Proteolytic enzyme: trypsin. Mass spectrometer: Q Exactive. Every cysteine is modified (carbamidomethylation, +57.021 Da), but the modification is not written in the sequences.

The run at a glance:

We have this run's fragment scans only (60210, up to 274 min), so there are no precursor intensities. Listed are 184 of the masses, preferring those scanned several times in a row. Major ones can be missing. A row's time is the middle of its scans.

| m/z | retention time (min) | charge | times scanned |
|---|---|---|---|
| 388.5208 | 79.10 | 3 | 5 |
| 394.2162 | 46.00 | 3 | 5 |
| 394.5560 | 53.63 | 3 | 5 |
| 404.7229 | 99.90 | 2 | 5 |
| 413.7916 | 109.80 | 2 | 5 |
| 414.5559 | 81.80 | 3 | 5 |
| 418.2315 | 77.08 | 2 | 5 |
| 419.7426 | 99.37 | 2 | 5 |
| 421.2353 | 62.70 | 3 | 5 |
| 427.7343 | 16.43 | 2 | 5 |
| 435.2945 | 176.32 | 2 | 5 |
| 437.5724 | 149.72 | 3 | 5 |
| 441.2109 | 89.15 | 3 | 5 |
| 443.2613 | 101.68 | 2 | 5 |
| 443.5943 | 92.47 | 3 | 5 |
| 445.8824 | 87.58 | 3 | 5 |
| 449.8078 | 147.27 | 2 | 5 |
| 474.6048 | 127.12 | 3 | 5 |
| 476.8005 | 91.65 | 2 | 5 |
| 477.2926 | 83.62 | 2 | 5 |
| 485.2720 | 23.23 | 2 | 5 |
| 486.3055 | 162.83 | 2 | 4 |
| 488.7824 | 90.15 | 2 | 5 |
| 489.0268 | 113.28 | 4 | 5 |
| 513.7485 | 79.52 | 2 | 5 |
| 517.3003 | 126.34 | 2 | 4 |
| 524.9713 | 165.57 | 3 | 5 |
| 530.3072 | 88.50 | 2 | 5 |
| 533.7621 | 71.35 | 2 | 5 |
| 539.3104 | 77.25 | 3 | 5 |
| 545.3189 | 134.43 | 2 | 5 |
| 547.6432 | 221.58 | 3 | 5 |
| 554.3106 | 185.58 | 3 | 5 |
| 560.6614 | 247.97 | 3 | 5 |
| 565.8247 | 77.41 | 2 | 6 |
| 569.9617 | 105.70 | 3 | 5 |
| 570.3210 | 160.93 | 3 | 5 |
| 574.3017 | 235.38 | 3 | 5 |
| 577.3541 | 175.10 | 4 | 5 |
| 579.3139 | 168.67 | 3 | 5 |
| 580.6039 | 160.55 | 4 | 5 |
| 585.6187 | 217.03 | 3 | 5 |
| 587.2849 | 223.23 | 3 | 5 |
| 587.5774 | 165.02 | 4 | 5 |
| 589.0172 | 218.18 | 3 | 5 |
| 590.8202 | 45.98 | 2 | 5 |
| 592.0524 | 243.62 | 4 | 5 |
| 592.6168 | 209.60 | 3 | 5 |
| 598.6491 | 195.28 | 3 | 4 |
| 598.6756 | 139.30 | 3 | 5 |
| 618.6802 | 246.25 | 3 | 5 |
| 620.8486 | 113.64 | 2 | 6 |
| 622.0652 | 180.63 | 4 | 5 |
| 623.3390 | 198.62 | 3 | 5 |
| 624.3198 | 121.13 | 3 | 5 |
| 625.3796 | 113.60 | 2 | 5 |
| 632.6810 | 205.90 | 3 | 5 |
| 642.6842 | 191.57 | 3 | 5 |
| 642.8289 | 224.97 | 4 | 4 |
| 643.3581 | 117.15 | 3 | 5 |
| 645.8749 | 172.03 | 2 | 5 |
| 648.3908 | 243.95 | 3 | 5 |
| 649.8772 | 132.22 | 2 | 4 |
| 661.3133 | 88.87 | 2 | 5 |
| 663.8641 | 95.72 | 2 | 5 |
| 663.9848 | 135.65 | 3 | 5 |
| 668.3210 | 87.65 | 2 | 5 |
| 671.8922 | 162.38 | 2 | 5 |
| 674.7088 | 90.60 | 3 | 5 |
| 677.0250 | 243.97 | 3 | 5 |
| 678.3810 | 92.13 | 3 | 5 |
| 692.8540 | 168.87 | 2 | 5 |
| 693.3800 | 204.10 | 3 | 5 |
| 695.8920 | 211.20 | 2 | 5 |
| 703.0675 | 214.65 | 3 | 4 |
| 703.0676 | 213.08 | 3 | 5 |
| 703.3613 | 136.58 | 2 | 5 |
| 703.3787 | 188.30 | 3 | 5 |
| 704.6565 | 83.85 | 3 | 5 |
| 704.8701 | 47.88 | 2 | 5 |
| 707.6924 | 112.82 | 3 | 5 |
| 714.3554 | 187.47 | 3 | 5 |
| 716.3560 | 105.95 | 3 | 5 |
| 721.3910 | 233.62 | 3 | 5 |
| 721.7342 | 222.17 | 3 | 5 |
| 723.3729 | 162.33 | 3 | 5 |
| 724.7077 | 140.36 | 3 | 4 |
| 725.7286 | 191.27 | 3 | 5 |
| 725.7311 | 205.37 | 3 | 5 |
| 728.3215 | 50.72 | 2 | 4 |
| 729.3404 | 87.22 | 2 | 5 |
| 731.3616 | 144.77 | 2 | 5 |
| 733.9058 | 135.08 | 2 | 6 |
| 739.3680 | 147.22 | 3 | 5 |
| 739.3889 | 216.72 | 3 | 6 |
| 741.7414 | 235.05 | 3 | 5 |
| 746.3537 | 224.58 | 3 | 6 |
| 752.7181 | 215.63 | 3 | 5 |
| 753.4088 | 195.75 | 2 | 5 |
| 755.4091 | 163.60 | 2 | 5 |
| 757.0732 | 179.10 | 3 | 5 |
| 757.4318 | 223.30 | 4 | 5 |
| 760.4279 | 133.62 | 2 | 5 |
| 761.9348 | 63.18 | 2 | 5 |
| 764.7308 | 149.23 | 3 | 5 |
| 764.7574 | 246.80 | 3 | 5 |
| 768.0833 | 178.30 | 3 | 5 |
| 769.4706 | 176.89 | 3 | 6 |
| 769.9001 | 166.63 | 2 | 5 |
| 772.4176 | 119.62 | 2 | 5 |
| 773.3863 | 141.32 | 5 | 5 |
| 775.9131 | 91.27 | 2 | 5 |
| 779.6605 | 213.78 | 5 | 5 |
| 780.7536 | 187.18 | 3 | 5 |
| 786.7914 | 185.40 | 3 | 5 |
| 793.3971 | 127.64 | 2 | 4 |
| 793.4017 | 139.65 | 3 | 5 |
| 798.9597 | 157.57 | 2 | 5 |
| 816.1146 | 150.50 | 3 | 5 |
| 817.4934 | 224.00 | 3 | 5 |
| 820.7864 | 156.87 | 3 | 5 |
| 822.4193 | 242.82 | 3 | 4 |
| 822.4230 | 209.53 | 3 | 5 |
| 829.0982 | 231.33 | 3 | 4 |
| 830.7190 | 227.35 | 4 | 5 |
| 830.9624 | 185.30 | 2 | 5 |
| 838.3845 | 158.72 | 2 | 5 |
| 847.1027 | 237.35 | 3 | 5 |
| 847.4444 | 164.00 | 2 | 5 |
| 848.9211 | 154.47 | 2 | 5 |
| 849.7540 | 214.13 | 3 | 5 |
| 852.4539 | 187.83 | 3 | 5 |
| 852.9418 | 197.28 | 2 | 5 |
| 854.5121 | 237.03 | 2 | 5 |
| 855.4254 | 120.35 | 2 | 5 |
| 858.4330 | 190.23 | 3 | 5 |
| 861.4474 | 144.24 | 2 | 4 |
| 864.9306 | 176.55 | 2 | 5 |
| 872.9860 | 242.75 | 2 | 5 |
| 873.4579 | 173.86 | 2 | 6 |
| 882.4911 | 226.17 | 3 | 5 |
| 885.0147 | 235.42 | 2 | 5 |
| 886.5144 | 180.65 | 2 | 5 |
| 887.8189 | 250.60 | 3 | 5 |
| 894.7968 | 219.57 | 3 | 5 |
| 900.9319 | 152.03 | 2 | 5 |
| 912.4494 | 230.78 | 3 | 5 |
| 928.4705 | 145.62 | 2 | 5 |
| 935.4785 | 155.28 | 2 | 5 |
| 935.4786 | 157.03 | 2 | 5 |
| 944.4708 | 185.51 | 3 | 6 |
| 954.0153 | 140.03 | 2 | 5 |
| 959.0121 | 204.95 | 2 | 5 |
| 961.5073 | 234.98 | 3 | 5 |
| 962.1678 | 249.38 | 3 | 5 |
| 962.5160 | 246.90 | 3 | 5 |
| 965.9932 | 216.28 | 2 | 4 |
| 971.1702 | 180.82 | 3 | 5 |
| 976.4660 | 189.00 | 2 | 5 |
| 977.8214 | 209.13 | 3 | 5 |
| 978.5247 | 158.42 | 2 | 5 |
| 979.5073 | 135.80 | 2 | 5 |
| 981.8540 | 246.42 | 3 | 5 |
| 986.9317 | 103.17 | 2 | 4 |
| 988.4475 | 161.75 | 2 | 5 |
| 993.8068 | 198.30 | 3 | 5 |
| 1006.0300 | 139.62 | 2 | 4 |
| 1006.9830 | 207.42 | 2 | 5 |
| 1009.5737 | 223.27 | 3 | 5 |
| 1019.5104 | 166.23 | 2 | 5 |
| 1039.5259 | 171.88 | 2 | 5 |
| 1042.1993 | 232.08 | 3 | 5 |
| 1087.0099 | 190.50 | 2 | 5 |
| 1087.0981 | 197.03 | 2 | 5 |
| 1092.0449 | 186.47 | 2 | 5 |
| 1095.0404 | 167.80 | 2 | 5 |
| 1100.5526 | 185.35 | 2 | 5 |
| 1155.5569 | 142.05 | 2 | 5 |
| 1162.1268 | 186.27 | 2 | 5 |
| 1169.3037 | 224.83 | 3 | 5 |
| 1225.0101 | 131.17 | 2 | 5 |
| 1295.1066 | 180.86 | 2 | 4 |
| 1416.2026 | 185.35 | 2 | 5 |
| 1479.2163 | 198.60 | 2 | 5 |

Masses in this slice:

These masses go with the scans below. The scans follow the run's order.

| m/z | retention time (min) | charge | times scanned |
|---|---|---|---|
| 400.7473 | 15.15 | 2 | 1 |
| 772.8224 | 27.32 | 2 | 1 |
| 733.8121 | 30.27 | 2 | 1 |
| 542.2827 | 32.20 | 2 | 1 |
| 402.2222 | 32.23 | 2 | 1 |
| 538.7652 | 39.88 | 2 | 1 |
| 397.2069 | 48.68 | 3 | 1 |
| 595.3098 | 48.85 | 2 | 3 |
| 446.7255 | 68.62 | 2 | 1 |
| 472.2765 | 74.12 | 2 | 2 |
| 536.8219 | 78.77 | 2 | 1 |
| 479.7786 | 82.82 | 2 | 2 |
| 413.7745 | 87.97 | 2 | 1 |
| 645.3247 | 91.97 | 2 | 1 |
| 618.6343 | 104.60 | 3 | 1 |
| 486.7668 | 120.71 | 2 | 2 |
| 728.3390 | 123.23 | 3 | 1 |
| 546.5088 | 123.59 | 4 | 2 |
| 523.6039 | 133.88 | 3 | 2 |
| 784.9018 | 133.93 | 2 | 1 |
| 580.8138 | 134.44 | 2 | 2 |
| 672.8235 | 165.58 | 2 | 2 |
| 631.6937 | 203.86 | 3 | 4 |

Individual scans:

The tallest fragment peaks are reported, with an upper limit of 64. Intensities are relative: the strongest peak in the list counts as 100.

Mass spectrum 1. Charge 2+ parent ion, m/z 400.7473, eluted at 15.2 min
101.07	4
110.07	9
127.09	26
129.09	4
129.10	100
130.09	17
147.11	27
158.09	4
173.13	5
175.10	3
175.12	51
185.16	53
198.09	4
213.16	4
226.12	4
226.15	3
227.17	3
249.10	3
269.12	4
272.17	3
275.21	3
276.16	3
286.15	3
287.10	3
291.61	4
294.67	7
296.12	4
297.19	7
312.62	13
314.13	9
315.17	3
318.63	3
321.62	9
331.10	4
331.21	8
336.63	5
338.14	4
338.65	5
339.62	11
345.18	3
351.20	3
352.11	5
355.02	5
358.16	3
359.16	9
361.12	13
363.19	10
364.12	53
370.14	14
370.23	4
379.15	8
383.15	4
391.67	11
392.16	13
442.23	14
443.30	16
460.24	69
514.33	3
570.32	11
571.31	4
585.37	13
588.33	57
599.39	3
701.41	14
Explained peaks: 129.10 = y1-H2O+, 130.09 = y1-NH3+, 147.11 = y1+, 185.16 = a2+, 213.16 = b2+, 276.16 = y2+, 294.67 = y5++, 314.13 = int. PSE, 345.18 = y3-H2O+, 363.19 = y3+, 442.23 = y4-H2O+, 460.24 = y4+, 570.32 = y5-H2O+, 571.31 = y5-NH3+, 588.33 = y5+, 701.41 = y6+
Top candidate: VIKPSEK
Match confidence: strong, 95%

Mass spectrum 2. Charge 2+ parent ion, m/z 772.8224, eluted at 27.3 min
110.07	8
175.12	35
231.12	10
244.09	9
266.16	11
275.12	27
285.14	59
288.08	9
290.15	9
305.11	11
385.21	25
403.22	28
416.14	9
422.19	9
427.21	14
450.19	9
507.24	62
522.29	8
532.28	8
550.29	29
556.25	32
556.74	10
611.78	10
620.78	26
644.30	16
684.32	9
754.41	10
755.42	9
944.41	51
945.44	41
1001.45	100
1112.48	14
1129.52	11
Explained peaks: 110.07 = imm(H), 175.12 = y1+, 244.09 = int. DQ, 288.08 = b3+, 290.15 = y2+, 416.14 = b4+, 427.21 = y3+, 556.25 = y4+, 556.74 = y9-NH3++, 620.78 = y10-NH3++, 684.32 = y5+, 944.41 = y7+, 1001.45 = y8+, 1112.48 = y9-NH3+, 1129.52 = y9+
Top candidate: GDDQQGPYQEHDR
Match confidence: very strong, 99%

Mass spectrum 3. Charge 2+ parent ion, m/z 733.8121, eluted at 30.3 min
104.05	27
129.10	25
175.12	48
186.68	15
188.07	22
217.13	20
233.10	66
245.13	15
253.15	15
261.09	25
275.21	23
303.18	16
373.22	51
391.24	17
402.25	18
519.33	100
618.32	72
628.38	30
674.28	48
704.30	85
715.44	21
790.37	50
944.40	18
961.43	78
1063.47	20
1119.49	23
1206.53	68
Explained peaks: 104.05 = imm(M), 175.12 = y1+, 233.10 = a2+, 261.09 = b2+, 303.18 = y2+, 402.25 = y3+, 618.32 = y5+, 790.37 = y7+, 944.40 = y9-NH3+, 961.43 = y9+, 1119.49 = y11+, 1206.53 = y12+
Top candidate: MESGTGNGDSEVQR
Match confidence: very strong, 99%

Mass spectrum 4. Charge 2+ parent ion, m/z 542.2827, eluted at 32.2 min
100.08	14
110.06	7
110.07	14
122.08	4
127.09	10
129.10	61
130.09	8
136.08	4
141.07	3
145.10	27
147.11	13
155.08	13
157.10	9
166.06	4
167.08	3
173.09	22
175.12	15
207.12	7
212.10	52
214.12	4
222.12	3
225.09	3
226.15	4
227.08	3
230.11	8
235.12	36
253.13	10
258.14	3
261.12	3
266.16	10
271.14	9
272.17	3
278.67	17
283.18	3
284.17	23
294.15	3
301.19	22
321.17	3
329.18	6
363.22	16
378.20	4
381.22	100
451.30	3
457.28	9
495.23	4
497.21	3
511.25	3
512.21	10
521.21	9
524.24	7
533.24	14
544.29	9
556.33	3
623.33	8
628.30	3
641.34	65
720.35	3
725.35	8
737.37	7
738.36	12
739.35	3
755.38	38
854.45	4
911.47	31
Explained peaks: 110.07 = imm(H), 129.10 = y1-H2O+, 130.09 = y1-NH3+, 136.08 = imm(Y), 145.10 = a2+, 147.11 = y1+, 155.08 = b2-H2O+, 157.10 = int. GV, 173.09 = b2+, 207.12 = int. PH-CO, 212.10 = b3-H2O+, 214.12 = int. VN, 230.11 = b3+, 235.12 = int. PH, 258.14 = int. TGV, 261.12 = int. PY, 266.16 = y2-H2O+, 271.14 = int. GVN, 284.17 = y2+, 301.19 = a4+, 321.17 = y5++, 329.18 = b4+, 363.22 = y3-H2O+, 378.20 = y6++, 381.22 = y3+, 495.23 = int. PYPH, 544.29 = y4+, 641.34 = y5+, 738.36 = y6-NH3+, 755.38 = y6+, 854.45 = y7+, 911.47 = y8+
Top candidate: ATGVNPYPHK
Match confidence: very strong, 99%

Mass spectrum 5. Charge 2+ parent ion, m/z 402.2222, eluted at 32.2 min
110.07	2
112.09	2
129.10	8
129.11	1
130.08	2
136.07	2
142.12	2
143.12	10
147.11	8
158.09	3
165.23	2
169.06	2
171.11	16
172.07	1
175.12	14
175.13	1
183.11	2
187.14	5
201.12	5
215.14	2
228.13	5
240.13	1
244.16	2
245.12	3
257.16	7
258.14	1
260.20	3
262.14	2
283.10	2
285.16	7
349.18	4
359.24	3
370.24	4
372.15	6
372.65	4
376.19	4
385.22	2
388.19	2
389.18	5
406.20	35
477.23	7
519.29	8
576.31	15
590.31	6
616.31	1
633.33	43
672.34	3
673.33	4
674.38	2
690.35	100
Explained peaks: 112.09 = imm(R-NH3), 143.12 = a2+, 158.09 = y1-NH3+, 171.11 = b2+, 172.07 = int. GGG, 175.12 = y1+, 228.13 = b3+, 245.12 = y2-NH3+, 257.16 = a4+, 285.16 = b4+, 349.18 = y3+, 388.19 = y4-H2O+, 389.18 = y4-NH3+, 406.20 = y4+, 519.29 = y5+, 576.31 = y6+, 616.31 = y7-NH3+, 633.33 = y7+, 672.34 = y8-H2O+, 673.33 = y8-NH3+, 690.35 = y8+
Top candidate: LGGGLGSSR
Match confidence: very strong, 99%

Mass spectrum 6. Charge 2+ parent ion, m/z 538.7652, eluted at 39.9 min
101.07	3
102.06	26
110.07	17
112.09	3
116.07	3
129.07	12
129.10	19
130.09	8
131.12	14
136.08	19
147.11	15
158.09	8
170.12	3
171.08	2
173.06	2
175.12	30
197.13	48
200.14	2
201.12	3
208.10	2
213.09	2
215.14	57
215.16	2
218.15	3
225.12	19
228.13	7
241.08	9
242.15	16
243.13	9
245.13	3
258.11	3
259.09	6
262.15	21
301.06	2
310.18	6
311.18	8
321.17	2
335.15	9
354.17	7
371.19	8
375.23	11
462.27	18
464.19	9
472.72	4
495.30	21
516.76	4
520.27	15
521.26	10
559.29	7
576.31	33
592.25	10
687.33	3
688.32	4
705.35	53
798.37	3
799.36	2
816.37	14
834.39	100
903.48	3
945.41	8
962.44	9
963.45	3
Explained peaks: 102.06 = a1+, 112.09 = imm(R-NH3), 158.09 = y1-NH3+, 175.12 = y1+, 201.12 = int. SL, 215.14 = a2+, 225.12 = b2-H2O+, 241.08 = int. EE-H2O, 243.13 = b2+, 245.13 = y2-NH3+, 259.09 = int. EE, 262.15 = y2+, 354.17 = b3-H2O+, 375.23 = y3+, 462.27 = y4+, 576.31 = y5+, 688.32 = y6-NH3+, 705.35 = y6+, 834.39 = y7+
Top candidate: EIEENSLSR
Match confidence: very strong, 99%

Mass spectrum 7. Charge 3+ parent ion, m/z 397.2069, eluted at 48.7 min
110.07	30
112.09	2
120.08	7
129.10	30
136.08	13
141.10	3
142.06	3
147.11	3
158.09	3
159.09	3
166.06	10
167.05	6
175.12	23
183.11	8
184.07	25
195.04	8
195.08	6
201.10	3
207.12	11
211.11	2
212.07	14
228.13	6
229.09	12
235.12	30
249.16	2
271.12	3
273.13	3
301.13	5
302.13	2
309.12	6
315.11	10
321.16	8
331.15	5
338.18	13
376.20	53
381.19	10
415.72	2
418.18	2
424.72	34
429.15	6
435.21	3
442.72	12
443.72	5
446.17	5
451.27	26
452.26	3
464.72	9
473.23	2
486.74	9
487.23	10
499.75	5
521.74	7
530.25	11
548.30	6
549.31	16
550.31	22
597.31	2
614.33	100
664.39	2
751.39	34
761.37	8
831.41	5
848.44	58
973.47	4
Explained peaks: 110.07 = imm(H), 112.09 = imm(R-NH3), 136.08 = imm(Y), 158.09 = y1-NH3+, 175.12 = y1+, 201.10 = int. NN-CO, 207.12 = int. PH-CO, 211.11 = b2-NH3+, 228.13 = b2+, 229.09 = int. NN, 235.12 = int. PH, 273.13 = int. HY-CO, 301.13 = int. HY, 321.16 = y2-NH3+, 338.18 = y2+, 376.20 = y5++, 424.72 = y6++, 451.27 = y3+, 530.25 = y8-NH3++, 597.31 = y4-NH3+, 614.33 = y4+, 751.39 = y5+, 831.41 = y6-NH3+, 848.44 = y6+
Top candidate: INNPHYLYR
Match confidence: very strong, 99%

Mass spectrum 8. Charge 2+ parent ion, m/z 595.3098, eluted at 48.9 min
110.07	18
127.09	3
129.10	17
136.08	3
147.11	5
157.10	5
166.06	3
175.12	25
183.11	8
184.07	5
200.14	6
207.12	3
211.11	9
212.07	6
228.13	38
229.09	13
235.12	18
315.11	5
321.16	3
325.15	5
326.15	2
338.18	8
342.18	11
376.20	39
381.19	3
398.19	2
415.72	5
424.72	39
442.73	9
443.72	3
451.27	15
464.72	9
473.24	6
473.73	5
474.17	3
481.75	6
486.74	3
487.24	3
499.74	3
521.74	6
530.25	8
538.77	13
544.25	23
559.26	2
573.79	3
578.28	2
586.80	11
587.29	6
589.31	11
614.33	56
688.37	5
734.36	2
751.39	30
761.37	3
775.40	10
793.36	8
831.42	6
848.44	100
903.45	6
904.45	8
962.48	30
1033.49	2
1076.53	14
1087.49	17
Same neutral mass as scan 7, at another charge and at about the same time. The peaks in common include that scan's y1+, y2+, y3+, y4+, y5+, y5++, y6+ and y6++.
Explained peaks: 110.07 = imm(H), 136.08 = imm(Y), 175.12 = y1+, 200.14 = a2+, 207.12 = int. PH-CO, 211.11 = b2-NH3+, 228.13 = b2+, 229.09 = int. NN, 235.12 = int. PH, 321.16 = y2-NH3+, 325.15 = b3-NH3+, 326.15 = int. NNP, 338.18 = y2+, 342.18 = b3+, 376.20 = y5++, 398.19 = int. PHY, 424.72 = y6++, 451.27 = y3+, 473.24 = y7-NH3++, 481.75 = y7++, 499.74 = b8-NH3++, 530.25 = y8-NH3++, 538.77 = y8++, 559.26 = b5-NH3+, 586.80 = p-NH3++, 614.33 = y4+, 734.36 = y5-NH3+, 751.39 = y5+, 831.42 = y6-NH3+, 848.44 = y6+, 962.48 = y7+, 1076.53 = y8+
Top candidate: INNPHYLYR
Match confidence: very strong, 99%

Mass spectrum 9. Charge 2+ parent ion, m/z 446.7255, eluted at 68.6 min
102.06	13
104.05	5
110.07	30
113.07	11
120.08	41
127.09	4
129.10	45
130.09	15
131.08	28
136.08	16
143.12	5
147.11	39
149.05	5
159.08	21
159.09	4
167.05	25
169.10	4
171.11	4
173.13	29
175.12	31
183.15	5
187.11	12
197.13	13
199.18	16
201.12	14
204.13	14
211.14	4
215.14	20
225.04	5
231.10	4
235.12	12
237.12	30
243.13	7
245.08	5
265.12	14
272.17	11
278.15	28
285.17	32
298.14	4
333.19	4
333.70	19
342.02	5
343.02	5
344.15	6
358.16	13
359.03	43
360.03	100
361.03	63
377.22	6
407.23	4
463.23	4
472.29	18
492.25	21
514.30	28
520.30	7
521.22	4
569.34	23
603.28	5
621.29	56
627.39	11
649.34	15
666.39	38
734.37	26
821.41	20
Explained peaks: 102.06 = imm(E), 104.05 = imm(M), 129.10 = y1-H2O+, 130.09 = y1-NH3+, 131.08 = a2+, 147.11 = y1+, 159.08 = b2+, 278.15 = y2+, 344.15 = int. EDV, 358.16 = int. IED, 377.22 = y3+, 492.25 = y4+, 603.28 = y5-H2O+, 621.29 = y5+, 734.37 = y6+, 821.41 = y7+
Top candidate: ASIEDVMK
Match confidence: very strong, 99%

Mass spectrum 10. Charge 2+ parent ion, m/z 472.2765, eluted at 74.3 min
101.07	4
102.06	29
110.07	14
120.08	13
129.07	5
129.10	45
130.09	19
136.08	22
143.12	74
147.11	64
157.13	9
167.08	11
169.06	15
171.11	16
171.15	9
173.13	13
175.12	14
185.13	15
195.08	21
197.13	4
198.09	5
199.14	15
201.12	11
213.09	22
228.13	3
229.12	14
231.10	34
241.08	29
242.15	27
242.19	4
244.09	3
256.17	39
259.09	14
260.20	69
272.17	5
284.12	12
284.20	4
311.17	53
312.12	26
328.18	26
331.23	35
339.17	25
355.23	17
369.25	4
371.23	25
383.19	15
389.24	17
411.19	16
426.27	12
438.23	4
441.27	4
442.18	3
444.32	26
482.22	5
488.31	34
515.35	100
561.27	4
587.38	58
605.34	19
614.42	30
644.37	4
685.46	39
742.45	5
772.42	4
Explained peaks: 102.06 = a1+, 129.10 = y1-H2O+, 130.09 = y1-NH3+, 143.12 = int. AV-CO, 147.11 = y1+, 157.13 = int. AL-CO, 171.11 = int. AV, 185.13 = int. AL, 231.10 = a2+, 241.08 = b2-H2O+, 242.15 = int. AVA, 242.19 = y2-H2O+, 256.17 = int. ALA, 259.09 = b2+, 260.20 = y2+, 284.20 = int. VAL, 312.12 = b3-H2O+, 331.23 = y3+, 355.23 = int. AVAL, 369.25 = int. ALAL, 411.19 = b4-H2O+, 444.32 = y4+, 482.22 = b5-H2O+, 515.35 = y5+, 614.42 = y6+, 685.46 = y7+
Top candidate: EEAVALALK
Match confidence: very strong, 99%

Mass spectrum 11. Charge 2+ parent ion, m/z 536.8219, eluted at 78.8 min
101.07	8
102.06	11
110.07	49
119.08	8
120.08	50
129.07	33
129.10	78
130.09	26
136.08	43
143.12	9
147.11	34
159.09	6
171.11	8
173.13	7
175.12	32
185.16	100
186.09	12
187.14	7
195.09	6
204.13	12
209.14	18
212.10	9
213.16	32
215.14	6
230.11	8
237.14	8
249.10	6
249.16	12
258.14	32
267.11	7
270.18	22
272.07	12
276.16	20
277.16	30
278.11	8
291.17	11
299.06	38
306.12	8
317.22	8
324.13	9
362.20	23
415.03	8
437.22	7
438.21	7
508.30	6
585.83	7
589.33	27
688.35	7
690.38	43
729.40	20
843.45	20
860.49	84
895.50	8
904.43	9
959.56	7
Explained peaks: 129.10 = y1-H2O+, 130.09 = y1-NH3+, 143.12 = int. GL-CO, 147.11 = y1+, 171.11 = int. GL, 185.16 = a2+, 187.14 = int. LT-CO, 204.13 = y2+, 213.16 = b2+, 215.14 = int. LT, 258.14 = y6-NH3++, 270.18 = b3+, 291.17 = y3+, 362.20 = y4+, 589.33 = y7+, 690.38 = y8+, 860.49 = y10+, 959.56 = y11+
Top candidate: LVGLTGGIASGK
Match confidence: weak, 50%
Competing matches: IVGLTGGIASGK (weak, 50%)
Mass alone cannot separate the I and L versions.

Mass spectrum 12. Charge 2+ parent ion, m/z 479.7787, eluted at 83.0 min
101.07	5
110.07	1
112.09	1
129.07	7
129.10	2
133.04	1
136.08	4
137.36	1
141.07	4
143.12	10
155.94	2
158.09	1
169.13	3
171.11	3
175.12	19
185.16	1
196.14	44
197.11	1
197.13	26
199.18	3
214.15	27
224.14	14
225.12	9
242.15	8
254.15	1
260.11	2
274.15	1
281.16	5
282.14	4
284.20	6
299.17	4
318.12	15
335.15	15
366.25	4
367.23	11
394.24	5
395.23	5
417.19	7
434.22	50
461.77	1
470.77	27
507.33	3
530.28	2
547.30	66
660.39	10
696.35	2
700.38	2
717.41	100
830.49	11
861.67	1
Explained peaks: 101.07 = a1+, 112.09 = imm(R-NH3), 133.04 = imm(C(cam)), 143.12 = int. LG-CO, 158.09 = y1-NH3+, 171.11 = int. LG, 175.12 = y1+, 214.15 = a2+, 224.14 = b2-H2O+, 225.12 = b2-NH3+, 242.15 = b2+, 260.11 = int. VC, 274.15 = y4++, 281.16 = b3-H2O+, 282.14 = b3-NH3+, 284.20 = int. LGL, 299.17 = b3+, 318.12 = y2-NH3+, 335.15 = y2+, 394.24 = b4-H2O+, 395.23 = b4-NH3+, 417.19 = y3-NH3+, 434.22 = y3+, 470.77 = p-H2O++, 507.33 = b5-H2O+, 530.28 = y4-NH3+, 547.30 = y4+, 660.39 = y5+, 700.38 = y6-NH3+, 717.41 = y6+, 830.49 = y7+
Top candidate: QLGLIVCR
Match confidence: very strong, 99%

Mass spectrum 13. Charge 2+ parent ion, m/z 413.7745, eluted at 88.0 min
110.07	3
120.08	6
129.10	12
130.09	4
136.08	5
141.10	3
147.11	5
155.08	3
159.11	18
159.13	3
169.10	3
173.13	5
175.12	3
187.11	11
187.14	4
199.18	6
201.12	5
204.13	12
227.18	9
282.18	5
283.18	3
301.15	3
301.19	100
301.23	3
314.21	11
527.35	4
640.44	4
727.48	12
Explained peaks: none made
Top candidate: none found

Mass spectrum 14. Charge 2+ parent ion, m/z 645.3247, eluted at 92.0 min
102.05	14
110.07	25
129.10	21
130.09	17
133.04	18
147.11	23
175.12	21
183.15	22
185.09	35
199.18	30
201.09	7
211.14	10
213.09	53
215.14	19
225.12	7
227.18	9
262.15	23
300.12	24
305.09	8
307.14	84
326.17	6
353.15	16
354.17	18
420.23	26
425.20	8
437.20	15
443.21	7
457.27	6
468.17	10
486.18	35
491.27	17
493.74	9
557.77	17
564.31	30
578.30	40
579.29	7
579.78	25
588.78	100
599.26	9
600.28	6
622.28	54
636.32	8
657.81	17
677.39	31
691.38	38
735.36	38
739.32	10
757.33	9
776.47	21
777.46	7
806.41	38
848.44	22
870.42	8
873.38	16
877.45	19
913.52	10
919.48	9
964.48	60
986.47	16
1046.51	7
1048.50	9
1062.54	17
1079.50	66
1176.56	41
Explained peaks: 129.10 = y1-H2O+, 130.09 = y1-NH3+, 133.04 = imm(C(cam)), 147.11 = y1+, 183.15 = a2+, 185.09 = int. PD-CO, 211.14 = b2+, 213.09 = int. PD, 300.12 = int. PDS, 307.14 = y2+, 326.17 = b3+, 420.23 = y3+, 486.18 = int. PDSAD, 491.27 = y4+, 578.30 = y5+, 579.78 = y11-H2O++, 588.78 = y11++, 599.26 = b6+, 636.32 = p-H2O++, 691.38 = y6+, 806.41 = y7+, 870.42 = b9+, 877.45 = y8+, 964.48 = y9+, 1079.50 = y10+, 1176.56 = y11+
Top candidate: IPDSADLSAICK
Match confidence: very strong, 99%

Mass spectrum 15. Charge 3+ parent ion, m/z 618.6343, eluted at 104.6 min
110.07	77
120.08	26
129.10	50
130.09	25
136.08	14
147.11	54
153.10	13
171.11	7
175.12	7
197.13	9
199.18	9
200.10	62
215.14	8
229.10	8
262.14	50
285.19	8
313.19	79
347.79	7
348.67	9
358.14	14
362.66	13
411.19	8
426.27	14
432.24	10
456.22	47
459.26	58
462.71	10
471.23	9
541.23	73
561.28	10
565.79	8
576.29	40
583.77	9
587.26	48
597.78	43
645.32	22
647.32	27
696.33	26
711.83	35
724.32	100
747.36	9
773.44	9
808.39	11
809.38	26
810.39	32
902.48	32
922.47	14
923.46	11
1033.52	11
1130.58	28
Explained peaks: 110.07 = imm(H), 129.10 = y1-H2O+, 130.09 = y1-NH3+, 147.11 = y1+, 229.10 = int. PM, 262.14 = y2+, 358.14 = int. PME, 362.66 = b6++, 411.19 = b7++, 456.22 = b4+, 541.23 = b9++, 561.28 = y5+, 565.79 = y10++, 587.26 = b5+, 597.78 = b10++, 696.33 = a6+, 724.32 = b6+, 773.44 = y7+, 902.48 = y8+, 1033.52 = y9+, 1130.58 = y10+
Top candidate: RPSDMHPMEIVDAIDK
Match confidence: very strong, 99%

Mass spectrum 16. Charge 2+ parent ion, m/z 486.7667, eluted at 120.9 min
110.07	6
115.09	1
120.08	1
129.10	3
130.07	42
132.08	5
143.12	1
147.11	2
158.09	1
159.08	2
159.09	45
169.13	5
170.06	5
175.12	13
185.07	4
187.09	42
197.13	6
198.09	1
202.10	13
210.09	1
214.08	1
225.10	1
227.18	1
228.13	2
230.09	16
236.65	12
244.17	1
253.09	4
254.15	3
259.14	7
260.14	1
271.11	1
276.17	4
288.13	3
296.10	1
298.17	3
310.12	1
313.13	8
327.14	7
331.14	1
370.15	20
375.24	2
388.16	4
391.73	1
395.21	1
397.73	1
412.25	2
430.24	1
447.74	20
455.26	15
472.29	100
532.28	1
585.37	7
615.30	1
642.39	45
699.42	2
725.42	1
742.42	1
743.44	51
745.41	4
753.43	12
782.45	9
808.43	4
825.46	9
Explained peaks: 158.09 = y1-NH3+, 175.12 = y1+, 228.13 = b2+, 236.65 = y4++, 298.17 = int. LPS, 370.15 = b3-H2O+, 375.24 = y3+, 388.16 = b3+, 455.26 = y4-NH3+, 472.29 = y4+, 585.37 = y5+, 745.41 = y6+
Top candidate: QVCLPSLR
Match confidence: weak, 55%

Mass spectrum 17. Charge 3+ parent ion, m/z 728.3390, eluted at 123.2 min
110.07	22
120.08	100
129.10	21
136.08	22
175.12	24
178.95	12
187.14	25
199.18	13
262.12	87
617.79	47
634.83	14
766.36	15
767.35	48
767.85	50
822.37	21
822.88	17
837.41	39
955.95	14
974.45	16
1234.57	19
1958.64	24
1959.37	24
Explained peaks: 110.07 = imm(H), 120.08 = imm(F), 136.08 = imm(Y), 175.12 = y1+, 262.12 = b2+, 617.79 = y9++, 766.36 = y5+, 767.35 = y12++, 767.85 = y12++ M+1, 822.37 = y13-H2O++, 837.41 = y6+, 974.45 = y7+, 1234.57 = y9+
Top candidate: FNFLQPSDPYHAYYQHR
Match confidence: strong, 90%

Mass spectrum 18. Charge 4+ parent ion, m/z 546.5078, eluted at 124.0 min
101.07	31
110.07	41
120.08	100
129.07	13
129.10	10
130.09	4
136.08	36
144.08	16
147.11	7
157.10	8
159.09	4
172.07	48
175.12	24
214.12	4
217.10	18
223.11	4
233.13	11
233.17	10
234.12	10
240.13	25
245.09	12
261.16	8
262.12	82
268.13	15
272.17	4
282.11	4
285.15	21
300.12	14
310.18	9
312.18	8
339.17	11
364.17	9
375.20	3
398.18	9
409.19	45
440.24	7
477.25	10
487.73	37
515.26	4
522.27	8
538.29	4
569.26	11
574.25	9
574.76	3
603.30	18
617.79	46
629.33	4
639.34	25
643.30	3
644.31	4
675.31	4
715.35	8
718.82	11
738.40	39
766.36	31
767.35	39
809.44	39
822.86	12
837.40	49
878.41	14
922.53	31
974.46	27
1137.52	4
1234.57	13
The same neutral mass as scan 17, in a different charge state. Recurring here: scan 17's b2+, y1+, y5+, y6+, y7+, y9+, y9++ and y12++.
Explained peaks: 101.07 = imm(Q), 110.07 = imm(H), 120.08 = imm(F), 136.08 = imm(Y), 175.12 = y1+, 233.17 = int. FL-CO, 234.12 = a2+, 245.09 = b2-NH3+, 261.16 = int. FL, 262.12 = b2+, 282.11 = int. PSD-H2O, 300.12 = int. PSD, 312.18 = y2+, 375.20 = int. NFL, 398.18 = int. PYH, 409.19 = b3+, 440.24 = y3+, 487.73 = y7++, 522.27 = b4+, 569.26 = y8++, 603.30 = y4+, 617.79 = y9++, 675.31 = y10++, 718.82 = y11++, 766.36 = y5+, 767.35 = y12++, 822.86 = y13-NH3++, 837.40 = y6+, 974.46 = y7+, 1137.52 = y8+, 1234.57 = y9+
Top candidate: FNFLQPSDPYHAYYQHR
Match confidence: very strong, 99%

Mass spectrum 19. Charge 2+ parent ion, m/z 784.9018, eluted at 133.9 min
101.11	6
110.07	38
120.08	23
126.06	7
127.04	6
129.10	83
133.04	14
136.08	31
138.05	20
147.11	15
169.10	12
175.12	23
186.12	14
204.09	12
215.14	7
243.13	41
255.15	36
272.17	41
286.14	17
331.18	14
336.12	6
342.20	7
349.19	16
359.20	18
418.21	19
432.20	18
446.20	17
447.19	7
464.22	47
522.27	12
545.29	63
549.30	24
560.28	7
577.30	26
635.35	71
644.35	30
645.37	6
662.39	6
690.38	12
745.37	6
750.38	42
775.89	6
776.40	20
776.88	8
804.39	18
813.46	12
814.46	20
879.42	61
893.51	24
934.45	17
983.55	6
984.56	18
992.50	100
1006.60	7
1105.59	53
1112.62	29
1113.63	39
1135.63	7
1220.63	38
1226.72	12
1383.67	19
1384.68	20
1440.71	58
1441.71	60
Explained peaks: 101.11 = a1+, 136.08 = imm(Y), 169.10 = b2-NH3+, 175.12 = y1+, 186.12 = b2+, 215.14 = int. IE-CO, 243.13 = int. IE, 255.15 = y2-NH3+, 272.17 = y2+, 331.18 = b3-H2O+, 336.12 = int. GYD, 342.20 = int. DII, 349.19 = b3+, 359.20 = y3+, 446.20 = b4-H2O+, 447.19 = b4-NH3+, 464.22 = b4+, 522.27 = y4+, 549.30 = a5+, 560.28 = b5-NH3+, 577.30 = b5+, 635.35 = y5+, 662.39 = a6+, 690.38 = b6+, 750.38 = y6+, 775.89 = p-H2O++, 776.40 = p-NH3++, 879.42 = y7+, 934.45 = b8+, 992.50 = y8+, 1105.59 = y9+, 1220.63 = y10+, 1383.67 = y11+, 1384.68 = y11+ M+1, 1440.71 = y12+, 1441.71 = y12+ M+1
Top candidate: KGYDIIEDLYSPR
Match confidence: very strong, 99%

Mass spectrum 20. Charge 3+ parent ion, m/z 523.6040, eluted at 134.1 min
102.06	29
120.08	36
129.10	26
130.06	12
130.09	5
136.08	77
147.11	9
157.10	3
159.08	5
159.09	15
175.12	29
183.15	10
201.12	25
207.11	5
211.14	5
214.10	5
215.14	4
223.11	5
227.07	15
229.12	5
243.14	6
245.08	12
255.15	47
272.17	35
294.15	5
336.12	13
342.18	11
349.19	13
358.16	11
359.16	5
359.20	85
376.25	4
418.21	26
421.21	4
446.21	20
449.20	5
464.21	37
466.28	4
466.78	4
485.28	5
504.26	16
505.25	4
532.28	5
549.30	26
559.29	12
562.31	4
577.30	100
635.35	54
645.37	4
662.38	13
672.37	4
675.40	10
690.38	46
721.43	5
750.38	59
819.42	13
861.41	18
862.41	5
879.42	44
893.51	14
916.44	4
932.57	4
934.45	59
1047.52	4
Same neutral mass as scan 19, in a different charge state and at about the same time. Shared peaks include that scan's b6+, b8+, y1+, y2+, y3+, y5+, y6+ and y7+.
Explained peaks: 102.06 = imm(E), 136.08 = imm(Y), 175.12 = y1+, 201.12 = int. DI-CO, 215.14 = int. IE-CO, 227.07 = int. ED-H2O, 229.12 = int. DI, 243.14 = int. IE, 245.08 = int. ED, 255.15 = y2-NH3+, 272.17 = y2+, 336.12 = int. GYD, 342.18 = y3-NH3+, 349.19 = b3+, 358.16 = int. IED, 359.20 = y3+, 446.21 = b4-H2O+, 449.20 = int. GYDI, 464.21 = b4+, 504.26 = y4-H2O+, 549.30 = a5+, 559.29 = b5-H2O+, 577.30 = b5+, 635.35 = y5+, 662.38 = a6+, 672.37 = b6-H2O+, 690.38 = b6+, 750.38 = y6+, 819.42 = b7+, 861.41 = y7-H2O+, 879.42 = y7+, 916.44 = b8-H2O+, 934.45 = b8+
Top candidate: KGYDIIEDLYSPR
Match confidence: very strong, 99%

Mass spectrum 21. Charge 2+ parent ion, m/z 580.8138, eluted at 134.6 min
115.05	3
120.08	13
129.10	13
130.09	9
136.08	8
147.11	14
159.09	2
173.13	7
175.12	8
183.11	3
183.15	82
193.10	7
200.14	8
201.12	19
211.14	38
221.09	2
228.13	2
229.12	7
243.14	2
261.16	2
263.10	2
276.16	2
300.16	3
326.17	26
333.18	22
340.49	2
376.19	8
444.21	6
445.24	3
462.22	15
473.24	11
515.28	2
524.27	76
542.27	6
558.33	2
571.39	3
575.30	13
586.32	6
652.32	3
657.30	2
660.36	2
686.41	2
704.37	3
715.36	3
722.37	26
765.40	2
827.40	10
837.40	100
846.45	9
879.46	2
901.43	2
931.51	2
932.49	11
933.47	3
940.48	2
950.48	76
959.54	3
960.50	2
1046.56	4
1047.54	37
Explained peaks: 120.08 = imm(F), 129.10 = y1-H2O+, 130.09 = y1-NH3+, 147.11 = y1+, 183.15 = a2+, 201.12 = int. LD-CO, 211.14 = b2+, 229.12 = int. LD, 243.14 = int. LE, 261.16 = int. FL, 263.10 = int. DF, 276.16 = y2+, 300.16 = int. LEG, 326.17 = int. PLD, 333.18 = y3+, 376.19 = int. LDF, 444.21 = y4-H2O+, 462.22 = y4+, 473.24 = int. PLDF, 524.27 = y9++, 558.33 = a5+, 575.30 = y5+, 586.32 = b5+, 704.37 = y6-H2O+, 722.37 = y6+, 837.40 = y7+, 933.47 = y8-NH3+, 950.48 = y8+, 1047.54 = y9+
Top candidate: IPLDFLEGEK
Match confidence: very strong, 99%

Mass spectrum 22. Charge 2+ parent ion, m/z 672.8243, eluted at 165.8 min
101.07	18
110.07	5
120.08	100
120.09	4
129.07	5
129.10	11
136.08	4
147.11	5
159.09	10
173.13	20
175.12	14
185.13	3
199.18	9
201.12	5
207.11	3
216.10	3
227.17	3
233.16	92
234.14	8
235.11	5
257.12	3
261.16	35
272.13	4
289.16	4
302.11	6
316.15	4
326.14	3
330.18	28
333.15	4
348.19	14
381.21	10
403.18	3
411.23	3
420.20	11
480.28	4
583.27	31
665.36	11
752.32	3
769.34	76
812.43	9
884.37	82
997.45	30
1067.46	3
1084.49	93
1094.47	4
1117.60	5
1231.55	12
Explained peaks: 120.08 = imm(F), 136.08 = imm(Y), 159.09 = imm(W), 173.13 = int. SI-CO, 175.12 = y1+, 201.12 = int. SI, 207.11 = int. FS-CO, 233.16 = a2+, 235.11 = int. FS, 261.16 = b2+, 272.13 = y2-NH3+, 289.16 = y2+, 302.11 = int. DW, 316.15 = int. SID, 330.18 = b3-H2O+, 348.19 = b3+, 403.18 = y3-NH3+, 420.20 = y3+, 583.27 = y4+, 752.32 = y5-NH3+, 769.34 = y5+, 884.37 = y6+, 997.45 = y7+, 1067.46 = y8-NH3+, 1084.49 = y8+, 1231.55 = y9+
Top candidate: LFSIDWYMNR
Match confidence: very strong, 99%

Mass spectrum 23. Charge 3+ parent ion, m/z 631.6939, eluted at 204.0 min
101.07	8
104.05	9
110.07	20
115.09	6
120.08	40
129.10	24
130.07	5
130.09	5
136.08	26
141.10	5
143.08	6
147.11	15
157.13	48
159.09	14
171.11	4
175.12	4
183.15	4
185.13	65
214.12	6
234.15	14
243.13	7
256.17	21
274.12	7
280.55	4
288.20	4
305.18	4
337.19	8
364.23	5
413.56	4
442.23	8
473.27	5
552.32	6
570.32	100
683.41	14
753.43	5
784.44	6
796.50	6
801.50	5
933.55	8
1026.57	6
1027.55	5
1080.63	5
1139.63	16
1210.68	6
Explained peaks: 104.05 = imm(M), 110.07 = imm(H), 115.09 = int. AA-CO, 120.08 = imm(F), 129.10 = y1-H2O+, 130.09 = y1-NH3+, 143.08 = int. AA, 147.11 = y1+, 157.13 = a2+, 185.13 = b2+, 214.12 = int. AAA, 234.15 = y2+, 243.13 = int. IE, 256.17 = b3+, 274.12 = int. AAM, 305.18 = y3+, 337.19 = int. PPAA, 364.23 = int. HLL, 473.27 = y5+, 552.32 = y6-H2O+, 570.32 = y6+, 683.41 = y7+, 796.50 = y8+, 933.55 = y9+, 1080.63 = y10+, 1210.68 = b11+
Top candidate: IAAAMIELFHLLPPAASK
Match confidence: very strong, 99%

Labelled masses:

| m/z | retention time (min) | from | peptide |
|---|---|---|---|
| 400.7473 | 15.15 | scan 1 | VIKPSEK |
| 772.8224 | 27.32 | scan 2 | GDDQQGPYQEHDR |
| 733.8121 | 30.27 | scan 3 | MESGTGNGDSEVQR |
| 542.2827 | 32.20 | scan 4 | ATGVNPYPHK |
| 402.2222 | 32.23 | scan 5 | LGGGLGSSR |
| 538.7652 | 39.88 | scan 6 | EIEENSLSR |
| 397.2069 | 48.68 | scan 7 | INNPHYLYR |
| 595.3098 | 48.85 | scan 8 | INNPHYLYR |
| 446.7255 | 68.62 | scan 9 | ASIEDVMK |
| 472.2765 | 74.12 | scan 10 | EEAVALALK |
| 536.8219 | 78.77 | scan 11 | LVGLTGGIASGK (I or L uncertain) |
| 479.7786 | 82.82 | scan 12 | QLGLIVCR |
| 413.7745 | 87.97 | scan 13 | unassigned |
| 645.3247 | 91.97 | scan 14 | IPDSADLSAICK |
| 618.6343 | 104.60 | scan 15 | RPSDMHPMEIVDAIDK |
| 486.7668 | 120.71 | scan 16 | QVCLPSLR (uncertain) |
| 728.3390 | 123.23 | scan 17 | FNFLQPSDPYHAYYQHR |
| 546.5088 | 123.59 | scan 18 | FNFLQPSDPYHAYYQHR |
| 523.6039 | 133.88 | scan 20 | KGYDIIEDLYSPR |
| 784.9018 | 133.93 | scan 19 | KGYDIIEDLYSPR |
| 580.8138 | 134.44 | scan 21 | IPLDFLEGEK |
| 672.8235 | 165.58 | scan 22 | LFSIDWYMNR |
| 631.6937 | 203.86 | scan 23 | IAAAMIELFHLLPPAASK |